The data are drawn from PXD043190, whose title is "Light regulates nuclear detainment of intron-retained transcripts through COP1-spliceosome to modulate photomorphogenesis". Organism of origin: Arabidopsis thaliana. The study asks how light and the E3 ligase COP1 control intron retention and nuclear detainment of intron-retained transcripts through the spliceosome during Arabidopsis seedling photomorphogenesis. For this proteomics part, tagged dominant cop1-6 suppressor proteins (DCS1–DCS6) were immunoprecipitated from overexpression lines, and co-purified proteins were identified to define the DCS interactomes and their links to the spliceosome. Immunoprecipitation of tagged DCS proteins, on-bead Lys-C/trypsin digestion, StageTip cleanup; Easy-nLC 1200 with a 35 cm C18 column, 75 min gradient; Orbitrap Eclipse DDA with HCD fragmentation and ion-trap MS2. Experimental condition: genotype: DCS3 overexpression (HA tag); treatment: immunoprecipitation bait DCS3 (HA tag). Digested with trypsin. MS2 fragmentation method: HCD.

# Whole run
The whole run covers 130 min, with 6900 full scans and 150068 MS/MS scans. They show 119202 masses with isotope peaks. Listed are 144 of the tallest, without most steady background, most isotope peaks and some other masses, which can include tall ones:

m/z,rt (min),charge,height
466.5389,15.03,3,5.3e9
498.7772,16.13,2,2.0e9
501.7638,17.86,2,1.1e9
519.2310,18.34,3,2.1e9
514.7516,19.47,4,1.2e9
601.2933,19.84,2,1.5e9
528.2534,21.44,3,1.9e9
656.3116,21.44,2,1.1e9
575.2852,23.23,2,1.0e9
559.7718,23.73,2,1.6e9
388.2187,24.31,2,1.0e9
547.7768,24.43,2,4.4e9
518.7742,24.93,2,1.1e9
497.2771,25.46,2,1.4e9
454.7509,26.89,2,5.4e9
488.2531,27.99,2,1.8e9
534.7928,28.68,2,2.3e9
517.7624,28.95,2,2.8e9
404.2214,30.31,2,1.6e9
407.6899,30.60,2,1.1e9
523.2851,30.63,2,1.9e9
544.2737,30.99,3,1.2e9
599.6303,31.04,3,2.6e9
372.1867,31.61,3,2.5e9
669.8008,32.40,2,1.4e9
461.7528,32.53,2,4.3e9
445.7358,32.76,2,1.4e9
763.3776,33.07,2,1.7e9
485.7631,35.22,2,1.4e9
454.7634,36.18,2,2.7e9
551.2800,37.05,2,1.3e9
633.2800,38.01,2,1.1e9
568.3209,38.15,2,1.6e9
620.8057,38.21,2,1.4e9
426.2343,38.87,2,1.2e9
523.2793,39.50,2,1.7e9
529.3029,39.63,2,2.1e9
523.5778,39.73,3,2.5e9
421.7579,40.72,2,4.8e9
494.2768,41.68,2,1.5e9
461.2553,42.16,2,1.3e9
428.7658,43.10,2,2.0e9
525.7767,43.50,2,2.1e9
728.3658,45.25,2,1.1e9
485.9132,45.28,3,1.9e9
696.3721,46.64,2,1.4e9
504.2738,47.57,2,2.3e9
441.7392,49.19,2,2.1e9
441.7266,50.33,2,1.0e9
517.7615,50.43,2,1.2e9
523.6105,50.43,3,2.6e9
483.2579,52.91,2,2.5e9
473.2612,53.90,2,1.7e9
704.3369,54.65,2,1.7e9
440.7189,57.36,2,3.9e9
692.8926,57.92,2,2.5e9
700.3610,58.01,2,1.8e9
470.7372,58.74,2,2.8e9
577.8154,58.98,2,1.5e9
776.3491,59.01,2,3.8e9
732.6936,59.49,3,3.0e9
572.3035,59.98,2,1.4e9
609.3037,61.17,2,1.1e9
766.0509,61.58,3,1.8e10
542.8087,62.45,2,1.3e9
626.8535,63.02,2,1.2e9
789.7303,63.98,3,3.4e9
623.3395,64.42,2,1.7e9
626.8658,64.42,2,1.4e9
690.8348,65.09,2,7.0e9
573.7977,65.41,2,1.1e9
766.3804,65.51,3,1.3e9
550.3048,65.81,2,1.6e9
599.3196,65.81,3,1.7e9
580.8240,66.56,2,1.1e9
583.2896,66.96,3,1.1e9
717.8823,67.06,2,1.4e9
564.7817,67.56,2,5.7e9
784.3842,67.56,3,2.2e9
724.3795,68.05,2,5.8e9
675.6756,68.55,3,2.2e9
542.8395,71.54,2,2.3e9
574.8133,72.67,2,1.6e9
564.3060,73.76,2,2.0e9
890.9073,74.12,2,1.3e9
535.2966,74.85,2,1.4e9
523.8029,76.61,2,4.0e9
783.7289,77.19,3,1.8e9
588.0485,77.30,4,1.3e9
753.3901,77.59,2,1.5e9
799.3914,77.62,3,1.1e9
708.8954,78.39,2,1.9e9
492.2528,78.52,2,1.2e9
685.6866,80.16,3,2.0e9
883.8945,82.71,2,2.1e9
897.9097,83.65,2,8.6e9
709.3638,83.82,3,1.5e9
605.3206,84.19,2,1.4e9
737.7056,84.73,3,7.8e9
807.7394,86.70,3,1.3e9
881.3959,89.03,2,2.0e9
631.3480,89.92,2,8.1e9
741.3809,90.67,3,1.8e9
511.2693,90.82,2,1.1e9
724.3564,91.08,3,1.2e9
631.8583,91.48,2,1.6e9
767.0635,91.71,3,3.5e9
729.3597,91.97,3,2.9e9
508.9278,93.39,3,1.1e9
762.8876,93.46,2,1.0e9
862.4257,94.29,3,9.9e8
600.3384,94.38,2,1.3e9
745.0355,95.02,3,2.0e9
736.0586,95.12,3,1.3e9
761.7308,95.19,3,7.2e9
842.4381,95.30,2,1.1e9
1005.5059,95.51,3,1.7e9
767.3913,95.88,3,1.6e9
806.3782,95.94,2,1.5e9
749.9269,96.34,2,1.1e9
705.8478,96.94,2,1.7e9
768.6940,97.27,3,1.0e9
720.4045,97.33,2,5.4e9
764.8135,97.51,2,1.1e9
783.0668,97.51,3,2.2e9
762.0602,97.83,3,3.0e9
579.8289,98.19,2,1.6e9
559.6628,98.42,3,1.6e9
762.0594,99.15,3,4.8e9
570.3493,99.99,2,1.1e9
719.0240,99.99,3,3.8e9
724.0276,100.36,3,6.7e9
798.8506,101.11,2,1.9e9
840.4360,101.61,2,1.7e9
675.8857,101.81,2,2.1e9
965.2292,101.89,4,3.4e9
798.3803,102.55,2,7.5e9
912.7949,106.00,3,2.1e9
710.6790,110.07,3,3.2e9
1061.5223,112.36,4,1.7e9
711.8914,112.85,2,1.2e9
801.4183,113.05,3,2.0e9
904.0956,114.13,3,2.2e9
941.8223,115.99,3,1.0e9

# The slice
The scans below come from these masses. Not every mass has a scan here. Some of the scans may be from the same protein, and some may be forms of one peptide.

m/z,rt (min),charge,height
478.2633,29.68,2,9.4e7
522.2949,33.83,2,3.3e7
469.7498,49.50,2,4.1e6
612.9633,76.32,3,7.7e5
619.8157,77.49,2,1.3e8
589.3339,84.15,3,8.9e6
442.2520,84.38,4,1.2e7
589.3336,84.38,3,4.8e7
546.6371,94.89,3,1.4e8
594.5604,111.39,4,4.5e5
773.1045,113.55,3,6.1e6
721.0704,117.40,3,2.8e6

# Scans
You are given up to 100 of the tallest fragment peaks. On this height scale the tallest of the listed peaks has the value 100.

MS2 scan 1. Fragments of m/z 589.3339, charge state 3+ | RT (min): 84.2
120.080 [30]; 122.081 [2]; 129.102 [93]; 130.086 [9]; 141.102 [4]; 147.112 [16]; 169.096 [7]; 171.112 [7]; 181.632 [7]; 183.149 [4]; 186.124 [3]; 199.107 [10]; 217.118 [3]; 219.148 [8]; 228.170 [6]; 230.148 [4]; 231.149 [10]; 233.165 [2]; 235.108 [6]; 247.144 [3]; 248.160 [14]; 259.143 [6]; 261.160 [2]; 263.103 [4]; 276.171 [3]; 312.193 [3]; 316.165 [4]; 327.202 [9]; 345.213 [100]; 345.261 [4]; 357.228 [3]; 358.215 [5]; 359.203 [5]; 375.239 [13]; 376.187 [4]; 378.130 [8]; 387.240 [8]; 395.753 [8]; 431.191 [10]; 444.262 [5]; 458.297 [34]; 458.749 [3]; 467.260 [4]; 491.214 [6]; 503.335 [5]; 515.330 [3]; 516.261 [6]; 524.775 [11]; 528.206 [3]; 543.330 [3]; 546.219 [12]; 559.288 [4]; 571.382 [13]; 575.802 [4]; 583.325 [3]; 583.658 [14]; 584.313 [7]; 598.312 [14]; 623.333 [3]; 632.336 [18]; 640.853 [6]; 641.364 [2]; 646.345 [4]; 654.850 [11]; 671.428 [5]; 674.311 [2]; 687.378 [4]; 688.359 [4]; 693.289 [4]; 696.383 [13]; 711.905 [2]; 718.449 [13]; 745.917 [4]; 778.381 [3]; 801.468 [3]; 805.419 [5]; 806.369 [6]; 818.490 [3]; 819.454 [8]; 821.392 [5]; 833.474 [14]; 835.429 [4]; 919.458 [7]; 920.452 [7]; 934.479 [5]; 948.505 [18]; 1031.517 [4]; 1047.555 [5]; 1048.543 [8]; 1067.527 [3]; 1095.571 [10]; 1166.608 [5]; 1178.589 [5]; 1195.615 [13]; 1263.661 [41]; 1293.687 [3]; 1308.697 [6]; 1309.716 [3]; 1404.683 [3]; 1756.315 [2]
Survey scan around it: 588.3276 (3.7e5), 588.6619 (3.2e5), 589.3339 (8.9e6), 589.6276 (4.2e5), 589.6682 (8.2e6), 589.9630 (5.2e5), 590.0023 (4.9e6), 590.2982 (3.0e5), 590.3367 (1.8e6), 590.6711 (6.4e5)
Peaks accounted for: y1 +K 147.11; y2 +T 248.16; y3 +P 345.21; y4 +L 458.30; y5 +I 571.38; y6 +F 718.45; y7 +D 833.47; y8 +D 948.51; y9 +F 1095.57; y10 +A 1166.61; y11 +P 1263.66; y11^2+ 632.34; y12^2+ +K 696.38; y13^2+ +V 745.92; y14^2+ +F 819.45; b2 +KF 276.17; b3 +V 375.24; b4 +K 503.34; b6 +PA 671.43; b7 +F 818.49; b8^2+ +D 467.26; b9 +D 1048.54; b9^2+ 524.78; b10 +F 1195.62; b10^2+ 598.31; b11 +I 1308.70; b11^2+ 654.85; y1-H2O 129.10; y1-NH3 130.09; y2-H2O 230.15; y3-H2O 327.20; y11-H2O^2+ 623.33; y12-H2O^2+ 687.38; b2-NH3 259.14; b3-H2O 357.23; b3-NH3 358.22; b7-NH3 801.47; b8-NH3^2+ 458.75; b9-NH3 1031.52; b9-NH3^2+ 516.26; b10-NH3 1178.59; b11-NH3^2+ 646.35; p-H2O^3+ 583.33; p-NH3^3+ 583.66; int PA-CO 141.10; int PA 169.10; int PT-CO 171.11; int PT 199.11; int FV-CO 219.15; int VK 228.17; int FI-CO 233.17; int FD-CO 235.11; int FV 247.14; int FI 261.16; int FD 263.10; int LPT 312.19; int PAF 316.17; int DFI 376.19; int FDD 378.13; int PAFD 431.19; int KPAF 444.26; int DDFI 491.21; int PAFDD 546.22; int PAFDDF 693.29; imm(F) 120.08
Hits:
1. KFVKPAFDDFILPTK [very high, 99%]
From: Uridine kinase-like protein 4 (UKL4, O65583)

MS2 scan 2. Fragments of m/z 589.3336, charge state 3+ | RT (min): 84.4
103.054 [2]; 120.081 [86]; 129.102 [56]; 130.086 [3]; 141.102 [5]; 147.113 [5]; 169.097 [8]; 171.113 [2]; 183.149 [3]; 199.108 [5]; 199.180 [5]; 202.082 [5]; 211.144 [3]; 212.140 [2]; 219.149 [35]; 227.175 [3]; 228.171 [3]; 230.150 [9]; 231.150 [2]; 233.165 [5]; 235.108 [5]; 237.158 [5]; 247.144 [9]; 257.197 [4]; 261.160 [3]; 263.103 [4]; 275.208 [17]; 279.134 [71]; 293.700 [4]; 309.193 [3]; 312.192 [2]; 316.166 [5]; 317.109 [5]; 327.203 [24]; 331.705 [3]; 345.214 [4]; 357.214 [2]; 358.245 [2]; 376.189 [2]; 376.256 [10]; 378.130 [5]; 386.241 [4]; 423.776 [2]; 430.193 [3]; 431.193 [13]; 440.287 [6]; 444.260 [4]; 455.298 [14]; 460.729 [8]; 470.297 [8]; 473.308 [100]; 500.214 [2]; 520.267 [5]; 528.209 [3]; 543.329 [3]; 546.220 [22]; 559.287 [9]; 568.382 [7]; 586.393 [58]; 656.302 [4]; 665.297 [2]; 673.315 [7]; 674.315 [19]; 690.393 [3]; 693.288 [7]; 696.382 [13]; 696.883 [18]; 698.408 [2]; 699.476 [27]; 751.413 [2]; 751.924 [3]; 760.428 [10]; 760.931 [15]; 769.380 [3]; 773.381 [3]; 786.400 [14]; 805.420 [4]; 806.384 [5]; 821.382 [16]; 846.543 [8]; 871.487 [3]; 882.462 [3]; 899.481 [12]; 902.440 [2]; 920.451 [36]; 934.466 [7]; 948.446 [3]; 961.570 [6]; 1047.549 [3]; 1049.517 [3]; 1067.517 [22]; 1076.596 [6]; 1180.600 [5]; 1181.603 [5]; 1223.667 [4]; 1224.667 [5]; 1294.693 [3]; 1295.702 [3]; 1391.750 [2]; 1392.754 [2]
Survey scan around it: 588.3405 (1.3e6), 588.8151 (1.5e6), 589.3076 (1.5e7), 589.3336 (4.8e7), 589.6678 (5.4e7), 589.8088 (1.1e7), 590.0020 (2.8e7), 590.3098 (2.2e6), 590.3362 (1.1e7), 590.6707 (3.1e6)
Peaks accounted for: y1 +K 147.11; y2 +K 275.21; y3 +T 376.26; y4 +P 473.31; y4^2+ 237.16; y5 +L 586.39; y5^2+ 293.70; y6 +I 699.48; y7 +F 846.54; y7^2+ 423.78; y8 +D 961.57; y9 +D 1076.60; y10 +F 1223.67; y11 +A 1294.69; y12 +P 1391.75; y12^2+ 696.38; y13^2+ +K 760.43; b2 +FV 247.14; b5 +KPA 543.33; b6 +F 690.39; b7 +D 805.42; b8 +D 920.45; b8^2+ 460.73; b9 +F 1067.52; b10 +I 1180.60; y1-H2O 129.10; y1-NH3 130.09; y2-H2O 257.20; y3-H2O 358.25; y4-H2O 455.30; y5-H2O 568.38; b8-H2O 902.44; b9-H2O 1049.52; a2 219.15; int PA-CO 141.10; int PA 169.10; int PT-CO 171.11; int LP-CO 183.15; int PT 199.11; int IL-CO 199.18; int LP 211.14; int TK-H2O 212.14; int IL 227.18; int VK 228.17; int TK 230.15; int FI-CO 233.17; int FD-CO 235.11; int FI 261.16; int FD 263.10; int PTK-H2O 309.19; int LPT 312.19; int PAF 316.17; int PTK 327.20; int DFI 376.19; int FDD 378.13; int PAFD 431.19; int LPTK 440.29; int KPAF 444.26; int PAFDD 546.22; int PAFDDF 693.29; imm(F) 120.08; y12^2+ 13C 696.88; y13^2+ 13C 760.93; b10 13C 1181.60; y10 13C 1224.67; y11 13C 1295.70; y12 13C 1392.75
Hits:
1. FVKPAFDDFILPTKK [very high, 99%]
From: Uridine kinase-like protein 4 (UKL4, O65583)

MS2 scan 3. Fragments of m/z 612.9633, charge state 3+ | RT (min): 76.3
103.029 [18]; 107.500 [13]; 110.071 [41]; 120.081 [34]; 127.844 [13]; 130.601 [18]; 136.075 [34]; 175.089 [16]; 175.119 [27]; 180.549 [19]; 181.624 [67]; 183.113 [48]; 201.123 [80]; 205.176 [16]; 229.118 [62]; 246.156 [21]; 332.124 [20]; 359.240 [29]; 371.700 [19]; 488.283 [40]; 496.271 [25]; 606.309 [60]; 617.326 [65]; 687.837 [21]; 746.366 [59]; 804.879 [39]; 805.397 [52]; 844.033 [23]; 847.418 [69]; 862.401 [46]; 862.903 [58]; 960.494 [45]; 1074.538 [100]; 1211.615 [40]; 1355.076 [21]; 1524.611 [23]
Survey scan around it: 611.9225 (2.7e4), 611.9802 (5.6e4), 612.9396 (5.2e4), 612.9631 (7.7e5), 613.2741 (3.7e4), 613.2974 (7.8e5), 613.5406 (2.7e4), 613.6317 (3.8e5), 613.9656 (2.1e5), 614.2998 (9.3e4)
Peaks accounted for: y1 +R 175.12; y2 +A 246.16; y3 +L 359.24; y4 +E 488.28; y5 +E 617.33; y6 +E 746.37; y7 +T 847.42; y8 +L 960.49; y9 +N 1074.54; y10 +H 1211.62; y10^2+ 606.31; y11^2+ +Y 687.84; y13^2+ +SF 804.88; y14^2+ +D 862.40; b2 +LD 229.12; a2 201.12; imm(H) 110.07; imm(F) 120.08; imm(Y) 136.08; y14^2+ 13C 862.90
Hits:
1. LDSFYHNLTEEELAR [very high, 99%]
From: Uridine kinase-like protein 4 (UKL4, O65583)

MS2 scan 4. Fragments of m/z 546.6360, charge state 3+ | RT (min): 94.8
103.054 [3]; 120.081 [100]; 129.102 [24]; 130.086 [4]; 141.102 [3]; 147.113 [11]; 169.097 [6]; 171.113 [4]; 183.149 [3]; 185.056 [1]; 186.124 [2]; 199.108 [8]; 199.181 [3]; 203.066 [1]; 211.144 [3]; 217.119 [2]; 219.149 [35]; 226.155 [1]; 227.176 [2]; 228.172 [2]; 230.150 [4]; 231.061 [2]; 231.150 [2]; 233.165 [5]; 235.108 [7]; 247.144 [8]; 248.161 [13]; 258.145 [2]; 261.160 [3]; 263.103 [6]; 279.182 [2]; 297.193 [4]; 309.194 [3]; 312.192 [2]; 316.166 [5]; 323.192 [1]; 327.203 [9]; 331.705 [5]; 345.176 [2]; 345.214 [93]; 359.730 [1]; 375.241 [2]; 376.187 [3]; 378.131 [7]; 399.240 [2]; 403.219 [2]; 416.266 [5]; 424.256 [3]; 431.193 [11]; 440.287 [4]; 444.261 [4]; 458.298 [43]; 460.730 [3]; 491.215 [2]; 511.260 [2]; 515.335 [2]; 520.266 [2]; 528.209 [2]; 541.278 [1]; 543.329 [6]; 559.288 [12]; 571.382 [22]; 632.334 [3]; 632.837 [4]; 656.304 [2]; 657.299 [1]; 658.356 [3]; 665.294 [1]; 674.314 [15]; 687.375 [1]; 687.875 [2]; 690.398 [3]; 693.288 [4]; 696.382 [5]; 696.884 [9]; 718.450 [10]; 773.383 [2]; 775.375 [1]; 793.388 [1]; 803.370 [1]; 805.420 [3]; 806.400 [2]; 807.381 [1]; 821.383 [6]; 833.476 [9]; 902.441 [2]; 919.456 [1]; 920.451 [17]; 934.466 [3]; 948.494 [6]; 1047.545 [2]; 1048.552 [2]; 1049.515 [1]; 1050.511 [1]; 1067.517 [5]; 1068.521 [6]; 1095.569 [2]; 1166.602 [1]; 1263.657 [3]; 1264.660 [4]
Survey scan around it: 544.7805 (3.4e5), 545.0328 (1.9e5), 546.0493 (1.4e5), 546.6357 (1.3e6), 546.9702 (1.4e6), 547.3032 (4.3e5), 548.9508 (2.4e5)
Compared with scan 2, this peptide measures about 128.09 Da lighter. Shared peaks include that scan's b2, b5, b6, b7, b8, b8^2+, b9 and y1. Shifted by that mass: that scan's y3 to 248.16 (y2 here), y4 to 345.21 (y3 here), y5 to 458.30 (y4 here), y6 to 571.38 (y5 here), y7 to 718.45 (y6 here).
Peaks accounted for: y1 +K 147.11; y2 +T 248.16; y3 +P 345.21; y4 +L 458.30; y5 +I 571.38; y6 +F 718.45; y6^2+ 359.73; y7 +D 833.48; y9 +FD 1095.57; y10 +A 1166.60; y11 +P 1263.66; y11^2+ 632.33; y12^2+ +K 696.38; b2 +FV 247.14; b3 +K 375.24; b5 +PA 543.33; b6 +F 690.40; b7 +D 805.42; b7^2+ 403.22; b8 +D 920.45; b8^2+ 460.73; b9 +F 1067.52; y1-H2O 129.10; y1-NH3 130.09; y2-H2O 230.15; y3-H2O 327.20; y4-H2O 440.29; y12-H2O^2+ 687.38; y12-NH3^2+ 687.88; b8-H2O 902.44; b9-H2O 1049.52; a2 219.15; a5 515.34; int PA-CO 141.10; int PA 169.10; int PT-CO 171.11; int LP-CO 183.15; int PT 199.11; int IL-CO 199.18; int DD-CO 203.07; int LP 211.14; int KP 226.16; int IL 227.18; int VK 228.17; int DD 231.06; int FI-CO 233.17; int FD-CO 235.11; int FI 261.16; int FD 263.10; int KPA 297.19; int LPT 312.19; int PAF 316.17; int DFI 376.19; int FDD 378.13; int PAFD 431.19; int KPAF 444.26; int DDFI 491.22; int PAFDDF 693.29; imm(F) 120.08; y11^2+ 13C 632.84; b9-H2O 13C 1050.51; b9 13C 1068.52; y11 13C 1264.66
Hits:
1. FVKPAFDDFILPTK [very high, 99%]
From: Uridine kinase-like protein 4 (UKL4, O65583)

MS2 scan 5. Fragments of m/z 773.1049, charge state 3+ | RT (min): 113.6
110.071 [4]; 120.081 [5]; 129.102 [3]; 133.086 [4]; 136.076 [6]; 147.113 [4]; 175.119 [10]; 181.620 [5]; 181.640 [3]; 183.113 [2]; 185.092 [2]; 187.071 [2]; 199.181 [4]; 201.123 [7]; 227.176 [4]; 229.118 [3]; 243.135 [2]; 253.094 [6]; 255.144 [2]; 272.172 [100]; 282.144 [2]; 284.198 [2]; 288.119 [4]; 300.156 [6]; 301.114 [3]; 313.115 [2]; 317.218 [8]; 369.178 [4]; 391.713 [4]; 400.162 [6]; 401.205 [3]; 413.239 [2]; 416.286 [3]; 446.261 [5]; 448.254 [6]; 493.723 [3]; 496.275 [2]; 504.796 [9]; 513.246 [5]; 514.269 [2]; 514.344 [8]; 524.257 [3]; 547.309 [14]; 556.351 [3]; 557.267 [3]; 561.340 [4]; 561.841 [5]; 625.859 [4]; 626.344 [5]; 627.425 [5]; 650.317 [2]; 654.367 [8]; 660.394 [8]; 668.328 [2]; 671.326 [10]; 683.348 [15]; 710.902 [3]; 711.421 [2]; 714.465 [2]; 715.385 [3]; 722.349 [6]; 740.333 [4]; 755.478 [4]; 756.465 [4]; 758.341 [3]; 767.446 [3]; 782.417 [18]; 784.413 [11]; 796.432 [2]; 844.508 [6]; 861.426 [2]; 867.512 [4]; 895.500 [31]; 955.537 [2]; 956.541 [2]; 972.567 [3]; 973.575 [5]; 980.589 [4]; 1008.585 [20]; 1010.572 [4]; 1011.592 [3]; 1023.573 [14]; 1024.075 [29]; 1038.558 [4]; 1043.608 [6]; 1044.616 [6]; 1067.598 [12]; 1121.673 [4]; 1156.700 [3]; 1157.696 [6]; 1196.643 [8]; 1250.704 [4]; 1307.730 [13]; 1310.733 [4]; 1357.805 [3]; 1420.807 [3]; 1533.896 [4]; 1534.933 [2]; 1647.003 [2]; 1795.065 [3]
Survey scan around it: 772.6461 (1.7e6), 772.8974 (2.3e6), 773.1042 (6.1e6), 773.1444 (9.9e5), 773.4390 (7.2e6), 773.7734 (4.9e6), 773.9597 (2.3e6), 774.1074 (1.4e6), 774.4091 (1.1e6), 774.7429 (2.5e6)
Peaks accounted for: y1 +R 175.12; y2 +P 272.17; y4 +HD 524.26; y5 +F 671.33; y6 +L 784.41; y8 +IL 1010.57; y9 +G 1067.60; y10 +E 1196.64; b6 683.35; b7 +V 782.42; b7^2+ 391.71; b8 +I 895.50; b8^2+ 448.25; b9 +I 1008.59; b9^2+ 504.80; b10 +L 1121.67; b10^2+ 561.34; b11 +E 1250.70; b11^2+ 625.86; b12 +G 1307.73; b12^2+ 654.37; b13 +I 1420.81; b14 +L 1533.90; b14^2+ 767.45; b15 +L 1647.00; b18^2+ +FHD 1023.57; y2-NH3 255.14; b2-NH3^2+ 120.08; a9 980.59; int EG 187.07; int II-CO 199.18; int II 227.18; int LE 243.14; int HD 253.09; int LEG-H2O 282.14; int GIL 284.20; int LEG 300.16; int FHD 400.16; int ILEG 413.24; int LFHD 513.25; imm(H) 110.07; b10^2+ 13C 561.84; b18^2+ 13C 1024.08
Hits:
1. RVNPTDVIILEGILLFHDPR [very high, 99%]
From: Uridine kinase-like protein 4 (UKL4, O65583)

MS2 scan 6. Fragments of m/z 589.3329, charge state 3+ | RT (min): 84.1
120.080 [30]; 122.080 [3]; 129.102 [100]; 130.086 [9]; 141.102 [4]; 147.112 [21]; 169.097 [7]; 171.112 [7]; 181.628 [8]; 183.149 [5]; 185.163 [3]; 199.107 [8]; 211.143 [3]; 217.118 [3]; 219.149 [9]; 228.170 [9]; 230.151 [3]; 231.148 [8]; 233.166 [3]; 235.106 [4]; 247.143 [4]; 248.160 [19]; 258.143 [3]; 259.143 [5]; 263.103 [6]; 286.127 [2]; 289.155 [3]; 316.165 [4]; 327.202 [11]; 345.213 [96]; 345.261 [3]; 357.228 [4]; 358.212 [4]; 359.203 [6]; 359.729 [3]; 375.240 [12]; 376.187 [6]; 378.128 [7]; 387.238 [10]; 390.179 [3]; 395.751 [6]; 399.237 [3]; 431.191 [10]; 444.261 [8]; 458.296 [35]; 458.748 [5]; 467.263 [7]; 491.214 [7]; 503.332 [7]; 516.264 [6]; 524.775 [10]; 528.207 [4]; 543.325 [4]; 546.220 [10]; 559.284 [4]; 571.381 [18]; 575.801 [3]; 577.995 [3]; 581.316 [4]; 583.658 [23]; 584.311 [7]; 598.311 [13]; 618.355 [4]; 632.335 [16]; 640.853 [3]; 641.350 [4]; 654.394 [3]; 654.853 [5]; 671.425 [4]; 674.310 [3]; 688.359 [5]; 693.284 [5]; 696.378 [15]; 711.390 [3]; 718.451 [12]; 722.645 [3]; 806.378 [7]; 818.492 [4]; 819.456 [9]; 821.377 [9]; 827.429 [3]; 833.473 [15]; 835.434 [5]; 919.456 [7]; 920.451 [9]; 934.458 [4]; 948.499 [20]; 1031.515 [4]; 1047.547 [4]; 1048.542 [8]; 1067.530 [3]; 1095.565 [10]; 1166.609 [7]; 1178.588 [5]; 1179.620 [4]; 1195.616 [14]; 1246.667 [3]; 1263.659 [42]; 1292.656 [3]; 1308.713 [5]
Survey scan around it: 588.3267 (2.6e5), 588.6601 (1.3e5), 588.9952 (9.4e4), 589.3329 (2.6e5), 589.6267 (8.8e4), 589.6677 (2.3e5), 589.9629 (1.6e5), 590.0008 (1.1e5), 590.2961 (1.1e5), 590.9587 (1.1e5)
The same precursor as scan 1 and at about the same time. The peaks in common include scan 1's y7, y8, y9, y10, y11, y11^2+, y12^2+ and y14^2+.
Peaks accounted for: y1 +K 147.11; y2 +T 248.16; y3 +P 345.21; y4 +L 458.30; y5 +I 571.38; y6 +F 718.45; y6^2+ 359.73; y7 +D 833.47; y8 +D 948.50; y9 +F 1095.57; y10 +A 1166.61; y11 +P 1263.66; y11^2+ 632.34; y12^2+ +K 696.38; y14^2+ +FV 819.46; b3 +KFV 375.24; b4 +K 503.33; b6 +PA 671.43; b7 +F 818.49; b8^2+ +D 467.26; b9 +D 1048.54; b9^2+ 524.78; b10 +F 1195.62; b10^2+ 598.31; b11 +I 1308.71; b11^2+ 654.85; b12^2+ +L 711.39; y1-H2O 129.10; y1-NH3 130.09; y2-H2O 230.15; y3-H2O 327.20; b2-NH3 259.14; b3-H2O 357.23; b3-NH3 358.21; b6-NH3 654.39; b8-NH3^2+ 458.75; b9-NH3 1031.52; b9-NH3^2+ 516.26; b10-NH3 1178.59; p-NH3^3+ 583.66; int PA-CO 141.10; int PA 169.10; int PT-CO 171.11; int LP-CO 183.15; int PT 199.11; int LP 211.14; int FV-CO 219.15; int VK 228.17; int FD-CO 235.11; int FV 247.14; int FD 263.10; int PAF 316.17; int DFI 376.19; int FDD 378.13; int PAFD 431.19; int KPAF 444.26; int DDFI 491.21; int PAFDD 546.22; int PAFDDF 693.28; imm(F) 120.08
Hits:
1. KFVKPAFDDFILPTK [very high, 99%]
From: Uridine kinase-like protein 4 (UKL4, O65583)

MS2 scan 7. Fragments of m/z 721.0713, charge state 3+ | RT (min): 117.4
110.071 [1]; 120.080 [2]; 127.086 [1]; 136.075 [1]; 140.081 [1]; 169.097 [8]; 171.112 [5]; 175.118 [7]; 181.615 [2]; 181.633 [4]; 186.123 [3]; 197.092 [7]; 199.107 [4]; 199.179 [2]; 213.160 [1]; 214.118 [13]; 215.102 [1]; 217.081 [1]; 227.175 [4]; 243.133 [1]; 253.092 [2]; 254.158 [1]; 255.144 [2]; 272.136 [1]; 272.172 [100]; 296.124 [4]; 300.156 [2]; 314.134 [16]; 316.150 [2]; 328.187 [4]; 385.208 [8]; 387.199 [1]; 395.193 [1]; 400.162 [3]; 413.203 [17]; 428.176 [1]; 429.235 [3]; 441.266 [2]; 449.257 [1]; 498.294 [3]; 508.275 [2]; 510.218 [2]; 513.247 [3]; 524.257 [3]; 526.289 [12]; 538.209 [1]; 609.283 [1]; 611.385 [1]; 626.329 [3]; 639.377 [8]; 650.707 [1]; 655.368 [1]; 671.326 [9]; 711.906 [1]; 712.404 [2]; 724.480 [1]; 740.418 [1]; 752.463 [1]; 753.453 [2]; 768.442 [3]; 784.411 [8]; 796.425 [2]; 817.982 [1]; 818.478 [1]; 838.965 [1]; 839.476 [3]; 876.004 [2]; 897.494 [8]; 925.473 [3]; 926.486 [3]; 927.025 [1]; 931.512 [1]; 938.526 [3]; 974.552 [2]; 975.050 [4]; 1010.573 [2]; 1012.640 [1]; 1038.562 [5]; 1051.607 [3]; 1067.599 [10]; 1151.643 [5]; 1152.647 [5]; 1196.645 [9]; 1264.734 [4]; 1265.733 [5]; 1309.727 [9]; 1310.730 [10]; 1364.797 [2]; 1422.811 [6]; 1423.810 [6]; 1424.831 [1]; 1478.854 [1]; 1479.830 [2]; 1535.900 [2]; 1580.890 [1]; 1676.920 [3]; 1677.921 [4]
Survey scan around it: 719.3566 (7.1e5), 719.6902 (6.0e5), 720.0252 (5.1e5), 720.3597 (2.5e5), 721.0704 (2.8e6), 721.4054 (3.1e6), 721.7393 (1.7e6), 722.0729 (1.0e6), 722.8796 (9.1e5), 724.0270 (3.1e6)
Relative to scan 5, this peptide measures about 156.10 Da lighter. Shared peaks include that scan's y1, y2, y4, y5, y6, y8, y9 and y10. Shifted by that mass: that scan's b12 to 1151.64 (b11 here), b13 to 1264.73 (b12 here).
Peaks accounted for: y1 +R 175.12; y2 +P 272.17; y3 +D 387.20; y4 +H 524.26; y5 +F 671.33; y6 +L 784.41; y7 +L 897.49; y7^2+ 449.26; y8 +I 1010.57; y9 +G 1067.60; y10 +E 1196.65; y11 +L 1309.73; y11^2+ 655.37; y12 +I 1422.81; y12^2+ 711.91; y13 +I 1535.90; y13^2+ 768.44; y14^2+ +V 817.98; y17^2+ +PTD 974.55; b2 +VN 214.12; b11 1151.64; b12 +I 1264.73; y2-NH3 255.14; b2-NH3 197.09; b4-NH3 395.19; b5-NH3 510.22; b6-NH3 609.28; a2 186.12; int GI 171.11; int PT 199.11; int II-CO 199.18; int VI 213.16; int DV 215.10; int TD 217.08; int II 227.18; int LE 243.13; int HD 253.09; int PTD-H2O 296.12; int LEG 300.16; int PTD 314.13; int TDV 316.15; int DVI 328.19; int FHD 400.16; int PTDV 413.20; int NPTD 428.18; int TDVI 429.24; int LFHD 513.25; int PTDVI 526.29; imm(H) 110.07; imm(F) 120.08; y14^2+ 13C 818.48; y17^2+ 13C 975.05; b11 13C 1152.65; b12 13C 1265.73; y11 13C 1310.73; y12 13C 1423.81
Hits:
1. VNPTDVIILEGILLFHDPR [very high, 99%]
From: Uridine kinase-like protein 4 (UKL4, O65583)

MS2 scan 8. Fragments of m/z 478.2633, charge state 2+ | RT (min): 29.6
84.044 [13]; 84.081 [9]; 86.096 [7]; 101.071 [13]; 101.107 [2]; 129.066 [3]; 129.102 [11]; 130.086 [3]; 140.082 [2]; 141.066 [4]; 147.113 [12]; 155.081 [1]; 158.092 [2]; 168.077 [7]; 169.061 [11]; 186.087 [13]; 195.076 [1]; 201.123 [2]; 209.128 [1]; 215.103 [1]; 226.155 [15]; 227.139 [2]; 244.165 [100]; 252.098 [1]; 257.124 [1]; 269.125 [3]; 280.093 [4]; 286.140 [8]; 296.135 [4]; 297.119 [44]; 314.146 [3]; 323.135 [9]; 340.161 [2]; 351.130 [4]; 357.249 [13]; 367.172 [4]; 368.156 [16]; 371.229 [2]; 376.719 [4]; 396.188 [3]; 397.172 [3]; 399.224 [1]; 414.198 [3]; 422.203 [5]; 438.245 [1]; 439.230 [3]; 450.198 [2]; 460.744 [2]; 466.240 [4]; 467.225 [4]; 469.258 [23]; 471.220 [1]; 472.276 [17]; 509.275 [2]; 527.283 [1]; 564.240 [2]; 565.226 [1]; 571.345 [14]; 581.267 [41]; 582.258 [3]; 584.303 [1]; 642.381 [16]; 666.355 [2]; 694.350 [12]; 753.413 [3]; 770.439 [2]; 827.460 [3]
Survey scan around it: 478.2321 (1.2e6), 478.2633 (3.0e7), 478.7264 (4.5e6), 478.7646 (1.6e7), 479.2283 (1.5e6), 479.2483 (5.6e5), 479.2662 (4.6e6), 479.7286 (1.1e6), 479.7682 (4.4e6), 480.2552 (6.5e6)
Peaks accounted for: y1 +K 147.11; y2 +P 244.17; y3 +I 357.25; y4 +D 472.28; y5 +V 571.35; y6 +A 642.38; y7 +Q 770.44; y8 +G 827.46; b2 +QG 186.09; b3 +Q 314.15; y1-H2O 129.10; y1-NH3 130.09; y2-H2O 226.16; y2-NH3 227.14; y7-NH3 753.41; y7-H2O^2+ 376.72; b2-H2O 168.08; b2-NH3 169.06; b3-H2O 296.14; b3-NH3 297.12; b4-H2O 367.17; b4-NH3 368.16; b5-H2O 466.24; b5-NH3 467.23; b6-H2O 581.27; b7-H2O 694.35; a1 101.07; a2 158.09; p-H2O^2+ 469.26; int VD 215.10; int GQA 257.12; int AVD 286.14; int AVDI 399.22; int QAVD 414.20; imm(Q-NH3) 84.04; imm(K-NH3) 84.08; imm(L/I) 86.10; imm(K) 101.11
Hits:
1. QGQAVDIPK [very high, 99%]
From: Uridine kinase-like protein 4 (UKL4, O65583)

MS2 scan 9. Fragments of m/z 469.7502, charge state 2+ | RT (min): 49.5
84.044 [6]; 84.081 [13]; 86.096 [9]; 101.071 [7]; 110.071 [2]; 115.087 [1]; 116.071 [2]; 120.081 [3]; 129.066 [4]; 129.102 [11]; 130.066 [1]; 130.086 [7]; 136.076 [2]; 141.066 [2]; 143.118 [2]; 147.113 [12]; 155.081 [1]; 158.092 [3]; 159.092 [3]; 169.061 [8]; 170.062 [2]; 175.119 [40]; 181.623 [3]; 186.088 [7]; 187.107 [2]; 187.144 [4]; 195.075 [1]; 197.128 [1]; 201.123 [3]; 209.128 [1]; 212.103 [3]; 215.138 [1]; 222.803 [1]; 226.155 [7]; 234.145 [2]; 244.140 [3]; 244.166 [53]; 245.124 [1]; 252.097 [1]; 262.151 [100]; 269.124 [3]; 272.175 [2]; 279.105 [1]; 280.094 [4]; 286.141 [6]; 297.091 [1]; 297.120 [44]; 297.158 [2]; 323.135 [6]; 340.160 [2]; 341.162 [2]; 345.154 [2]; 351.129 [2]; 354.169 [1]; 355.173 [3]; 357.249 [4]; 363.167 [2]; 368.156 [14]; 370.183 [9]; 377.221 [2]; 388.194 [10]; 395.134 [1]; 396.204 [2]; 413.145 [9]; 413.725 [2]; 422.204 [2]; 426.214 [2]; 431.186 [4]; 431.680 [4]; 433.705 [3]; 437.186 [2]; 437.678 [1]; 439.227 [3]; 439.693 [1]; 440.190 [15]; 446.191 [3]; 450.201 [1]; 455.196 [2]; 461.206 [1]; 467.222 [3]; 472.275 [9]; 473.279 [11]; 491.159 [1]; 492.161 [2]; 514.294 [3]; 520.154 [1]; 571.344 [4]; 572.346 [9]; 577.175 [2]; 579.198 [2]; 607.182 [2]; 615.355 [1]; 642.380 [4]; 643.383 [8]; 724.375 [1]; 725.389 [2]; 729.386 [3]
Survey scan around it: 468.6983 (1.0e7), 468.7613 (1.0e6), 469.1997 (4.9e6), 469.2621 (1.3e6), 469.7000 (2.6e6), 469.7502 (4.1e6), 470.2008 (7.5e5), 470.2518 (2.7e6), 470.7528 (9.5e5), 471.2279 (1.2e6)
Relative to scan 8, this peptide measures about 17.03 Da lighter. Shared peaks include scan 8's y1, y2, y3, y4, y5 and y6. Shifted by that mass: scan 8's b2 to 169.06, b3 to 297.12.
Peaks accounted for: y1 +K 147.11; y2 +P 244.17; y3 +I 357.25; y4 +D 472.28; y5 +V 571.34; y6 +A 642.38; b2 +(pyro)-QG 169.06; b3 +Q 297.12; b4 +A 368.16; b5 +V 467.22; y1-H2O 129.10; y1-NH3 130.09; y2-H2O 226.16; b3-H2O 279.11; b3-NH3 280.09; b4-NH3 351.13; b5-NH3 450.20; a1 84.04; a2 141.07; a3 269.12; a4 340.16; a5 439.23; int AVD 286.14; imm(K-NH3) 84.08; imm(L/I) 86.10; imm(Q) 101.07
Hits:
1. (pyro)-QGQAVDIPK [very high, 99%]
From: Uridine kinase-like protein 4 (UKL4, O65583)

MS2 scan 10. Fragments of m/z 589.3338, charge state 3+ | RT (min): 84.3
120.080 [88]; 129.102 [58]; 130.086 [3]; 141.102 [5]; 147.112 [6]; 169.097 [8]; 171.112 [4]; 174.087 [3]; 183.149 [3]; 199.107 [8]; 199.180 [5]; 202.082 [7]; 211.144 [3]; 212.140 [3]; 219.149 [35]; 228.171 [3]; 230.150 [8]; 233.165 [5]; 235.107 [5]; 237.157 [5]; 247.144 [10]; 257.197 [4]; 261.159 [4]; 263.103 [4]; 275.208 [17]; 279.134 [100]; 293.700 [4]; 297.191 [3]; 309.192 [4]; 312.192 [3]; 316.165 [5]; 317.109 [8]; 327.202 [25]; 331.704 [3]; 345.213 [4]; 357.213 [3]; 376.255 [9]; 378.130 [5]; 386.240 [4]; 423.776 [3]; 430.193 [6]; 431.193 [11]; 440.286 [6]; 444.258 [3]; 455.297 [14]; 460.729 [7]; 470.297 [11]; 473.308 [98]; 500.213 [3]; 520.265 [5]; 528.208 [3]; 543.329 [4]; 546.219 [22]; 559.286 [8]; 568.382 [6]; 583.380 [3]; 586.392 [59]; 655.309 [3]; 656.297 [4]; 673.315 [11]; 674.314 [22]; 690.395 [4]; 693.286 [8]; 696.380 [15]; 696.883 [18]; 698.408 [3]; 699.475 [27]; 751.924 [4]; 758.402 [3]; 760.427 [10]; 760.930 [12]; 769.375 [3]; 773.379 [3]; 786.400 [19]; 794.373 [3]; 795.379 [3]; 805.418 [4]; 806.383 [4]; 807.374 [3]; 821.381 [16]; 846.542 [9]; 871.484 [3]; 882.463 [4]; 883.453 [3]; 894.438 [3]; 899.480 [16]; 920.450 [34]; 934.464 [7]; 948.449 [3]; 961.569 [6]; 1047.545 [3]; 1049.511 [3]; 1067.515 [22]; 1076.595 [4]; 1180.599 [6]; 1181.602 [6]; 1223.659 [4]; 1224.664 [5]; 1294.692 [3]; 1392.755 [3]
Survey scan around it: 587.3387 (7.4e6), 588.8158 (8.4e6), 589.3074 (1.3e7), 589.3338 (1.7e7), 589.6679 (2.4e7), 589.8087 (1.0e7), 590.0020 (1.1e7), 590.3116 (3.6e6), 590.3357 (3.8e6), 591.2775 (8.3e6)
The same precursor as scan 2 and at about the same time. Recurring here: scan 2's y7, y7^2+, y8, y9, y10, y11, y12^2+ and y13^2+.
Peaks accounted for: y1 +K 147.11; y2 +K 275.21; y3 +T 376.26; y4 +P 473.31; y4^2+ 237.16; y5 +L 586.39; y5^2+ 293.70; y6 +I 699.48; y7 +F 846.54; y7^2+ 423.78; y8 +D 961.57; y9 +D 1076.60; y10 +F 1223.66; y11 +A 1294.69; y12^2+ +P 696.38; y13^2+ +K 760.43; b2 +FV 247.14; b5 +KPA 543.33; b6 +F 690.40; b7 +D 805.42; b8 +D 920.45; b8^2+ 460.73; b9 +F 1067.52; b10 +I 1180.60; y1-H2O 129.10; y1-NH3 130.09; y2-H2O 257.20; y4-H2O 455.30; y5-H2O 568.38; b9-H2O 1049.51; a2 219.15; int PA-CO 141.10; int PA 169.10; int PT-CO 171.11; int LP-CO 183.15; int PT 199.11; int LP 211.14; int TK-H2O 212.14; int VK 228.17; int TK 230.15; int FI-CO 233.17; int FD-CO 235.11; int FI 261.16; int FD 263.10; int KPA 297.19; int PTK-H2O 309.19; int LPT 312.19; int PAF 316.17; int PTK 327.20; int FDD 378.13; int PAFD 431.19; int LPTK 440.29; int KPAF 444.26; int PAFDD 546.22; int PAFDDF 693.29; imm(F) 120.08; y12^2+ 13C 696.88; y13^2+ 13C 760.93; b10 13C 1181.60; y10 13C 1224.66
Hits:
1. FVKPAFDDFILPTKK [very high, 99%]
From: Uridine kinase-like protein 4 (UKL4, O65583)

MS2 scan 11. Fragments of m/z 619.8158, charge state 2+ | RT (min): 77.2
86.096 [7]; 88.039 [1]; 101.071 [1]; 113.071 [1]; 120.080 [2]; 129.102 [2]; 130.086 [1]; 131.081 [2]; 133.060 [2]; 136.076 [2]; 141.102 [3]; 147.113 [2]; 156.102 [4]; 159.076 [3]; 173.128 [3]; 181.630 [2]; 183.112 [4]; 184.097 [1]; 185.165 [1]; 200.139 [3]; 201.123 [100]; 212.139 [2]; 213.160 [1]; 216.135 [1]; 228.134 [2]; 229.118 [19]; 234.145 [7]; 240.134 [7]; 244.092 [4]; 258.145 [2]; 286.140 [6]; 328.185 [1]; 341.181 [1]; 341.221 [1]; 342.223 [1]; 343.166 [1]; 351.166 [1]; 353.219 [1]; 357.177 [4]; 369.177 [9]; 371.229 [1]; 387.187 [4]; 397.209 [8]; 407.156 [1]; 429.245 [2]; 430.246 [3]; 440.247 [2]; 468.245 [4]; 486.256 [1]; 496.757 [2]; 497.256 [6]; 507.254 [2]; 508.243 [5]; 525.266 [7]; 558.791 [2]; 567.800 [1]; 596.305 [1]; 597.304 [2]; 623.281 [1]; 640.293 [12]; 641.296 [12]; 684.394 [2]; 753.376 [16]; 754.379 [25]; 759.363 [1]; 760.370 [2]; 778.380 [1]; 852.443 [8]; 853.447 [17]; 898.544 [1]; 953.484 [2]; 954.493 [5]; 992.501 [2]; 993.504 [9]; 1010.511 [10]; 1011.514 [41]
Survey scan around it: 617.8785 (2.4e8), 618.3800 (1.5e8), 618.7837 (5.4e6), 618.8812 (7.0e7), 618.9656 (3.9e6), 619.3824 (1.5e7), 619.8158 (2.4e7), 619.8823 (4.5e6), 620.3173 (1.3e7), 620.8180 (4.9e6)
Peaks accounted for: y1 +K 147.11; y2 +S 234.15; y3 +Y 397.21; y4 +Q 525.27; y5 +D 640.29; y6 +L 753.38; y7 +V 852.44; y8 +T 953.48; y9 +G 1010.51; b2 +DI 229.12; b3 +G 286.14; b4 +T 387.19; b5 +V 486.26; y1-H2O 129.10; y1-NH3 130.09; y2-H2O 216.14; y4-H2O 507.25; y4-NH3 508.24; y9-H2O 992.50; y9-H2O^2+ 496.76; b4-H2O 369.18; b5-H2O 468.25; a1 88.04; a2 201.12; a3 258.15; int GT-CO 131.08; int GT 159.08; int VL-CO 185.17; int VL 213.16; int DQ 244.09; int VLD 328.19; int LDQ 357.18; int IGTV 371.23; int DQY 407.16; imm(L/I) 86.10; imm(Q) 101.07; imm(Y) 136.08
Hits:
1. DIGTVLDQYSK [very high, 99%]
From: Uridine kinase-like protein 4 (UKL4, O65583)

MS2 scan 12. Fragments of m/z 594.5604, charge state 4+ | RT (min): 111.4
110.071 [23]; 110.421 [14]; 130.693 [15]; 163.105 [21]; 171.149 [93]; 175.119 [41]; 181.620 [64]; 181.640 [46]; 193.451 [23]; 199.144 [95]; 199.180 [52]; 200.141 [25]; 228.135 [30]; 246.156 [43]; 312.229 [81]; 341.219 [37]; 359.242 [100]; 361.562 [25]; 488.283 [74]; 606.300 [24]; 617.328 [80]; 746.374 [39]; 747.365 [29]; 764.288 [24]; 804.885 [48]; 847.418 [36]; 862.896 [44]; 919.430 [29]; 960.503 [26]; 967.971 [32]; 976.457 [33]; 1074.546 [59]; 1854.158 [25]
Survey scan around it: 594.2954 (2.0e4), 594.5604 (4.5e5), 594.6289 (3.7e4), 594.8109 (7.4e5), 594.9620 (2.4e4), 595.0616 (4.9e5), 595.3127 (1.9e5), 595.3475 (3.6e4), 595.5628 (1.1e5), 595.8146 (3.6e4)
Compared with scan 3, the neutral mass is about 538.34 Da heavier. The peaks in common include that scan's y4, y5, y6, y7, y8, y9, y10^2+ and y13^2+.
Peaks accounted for: y1 +R 175.12; y2 +A 246.16; y3 +L 359.24; y4 +E 488.28; y5 +E 617.33; y6 +E 746.37; y7 +T 847.42; y8 +L 960.50; y9 +N 1074.55; y10^2+ +H 606.30; y13^2+ +SFY 804.89; b2 +VV 199.14; b3 +L 312.23; a2 171.15; int IN-CO 200.14; int IN 228.14; int LIN 341.22; imm(H) 110.07
Hits:
1. VVLINLDSFYHNLTEEELAR [very high, 99%]
From: Uridine kinase-like protein 4 (UKL4, O65583)

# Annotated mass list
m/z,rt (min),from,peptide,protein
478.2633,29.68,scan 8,QGQAVDIPK,UKL4
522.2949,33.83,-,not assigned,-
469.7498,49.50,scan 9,(pyro)-QGQAVDIPK,UKL4
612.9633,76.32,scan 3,LDSFYHNLTEEELAR,UKL4
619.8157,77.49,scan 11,DIGTVLDQYSK,UKL4
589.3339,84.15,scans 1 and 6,KFVKPAFDDFILPTK,UKL4
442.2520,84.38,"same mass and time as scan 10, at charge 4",FVKPAFDDFILPTKK,UKL4
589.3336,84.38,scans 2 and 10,FVKPAFDDFILPTKK,UKL4
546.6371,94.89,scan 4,FVKPAFDDFILPTK,UKL4
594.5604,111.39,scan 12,VVLINLDSFYHNLTEEELAR,UKL4
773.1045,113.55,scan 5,RVNPTDVIILEGILLFHDPR,UKL4
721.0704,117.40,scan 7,VNPTDVIILEGILLFHDPR,UKL4

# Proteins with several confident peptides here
- Scans 1, 2, 3, 4, 5, 6, 7, 8, 9, 10, 11 and 12: 9 peptides of Uridine kinase-like protein 4 (UKL4, O65583). These scans cover residues 78-97, 123-131, 144-163 and 196-221 of its 469 residues.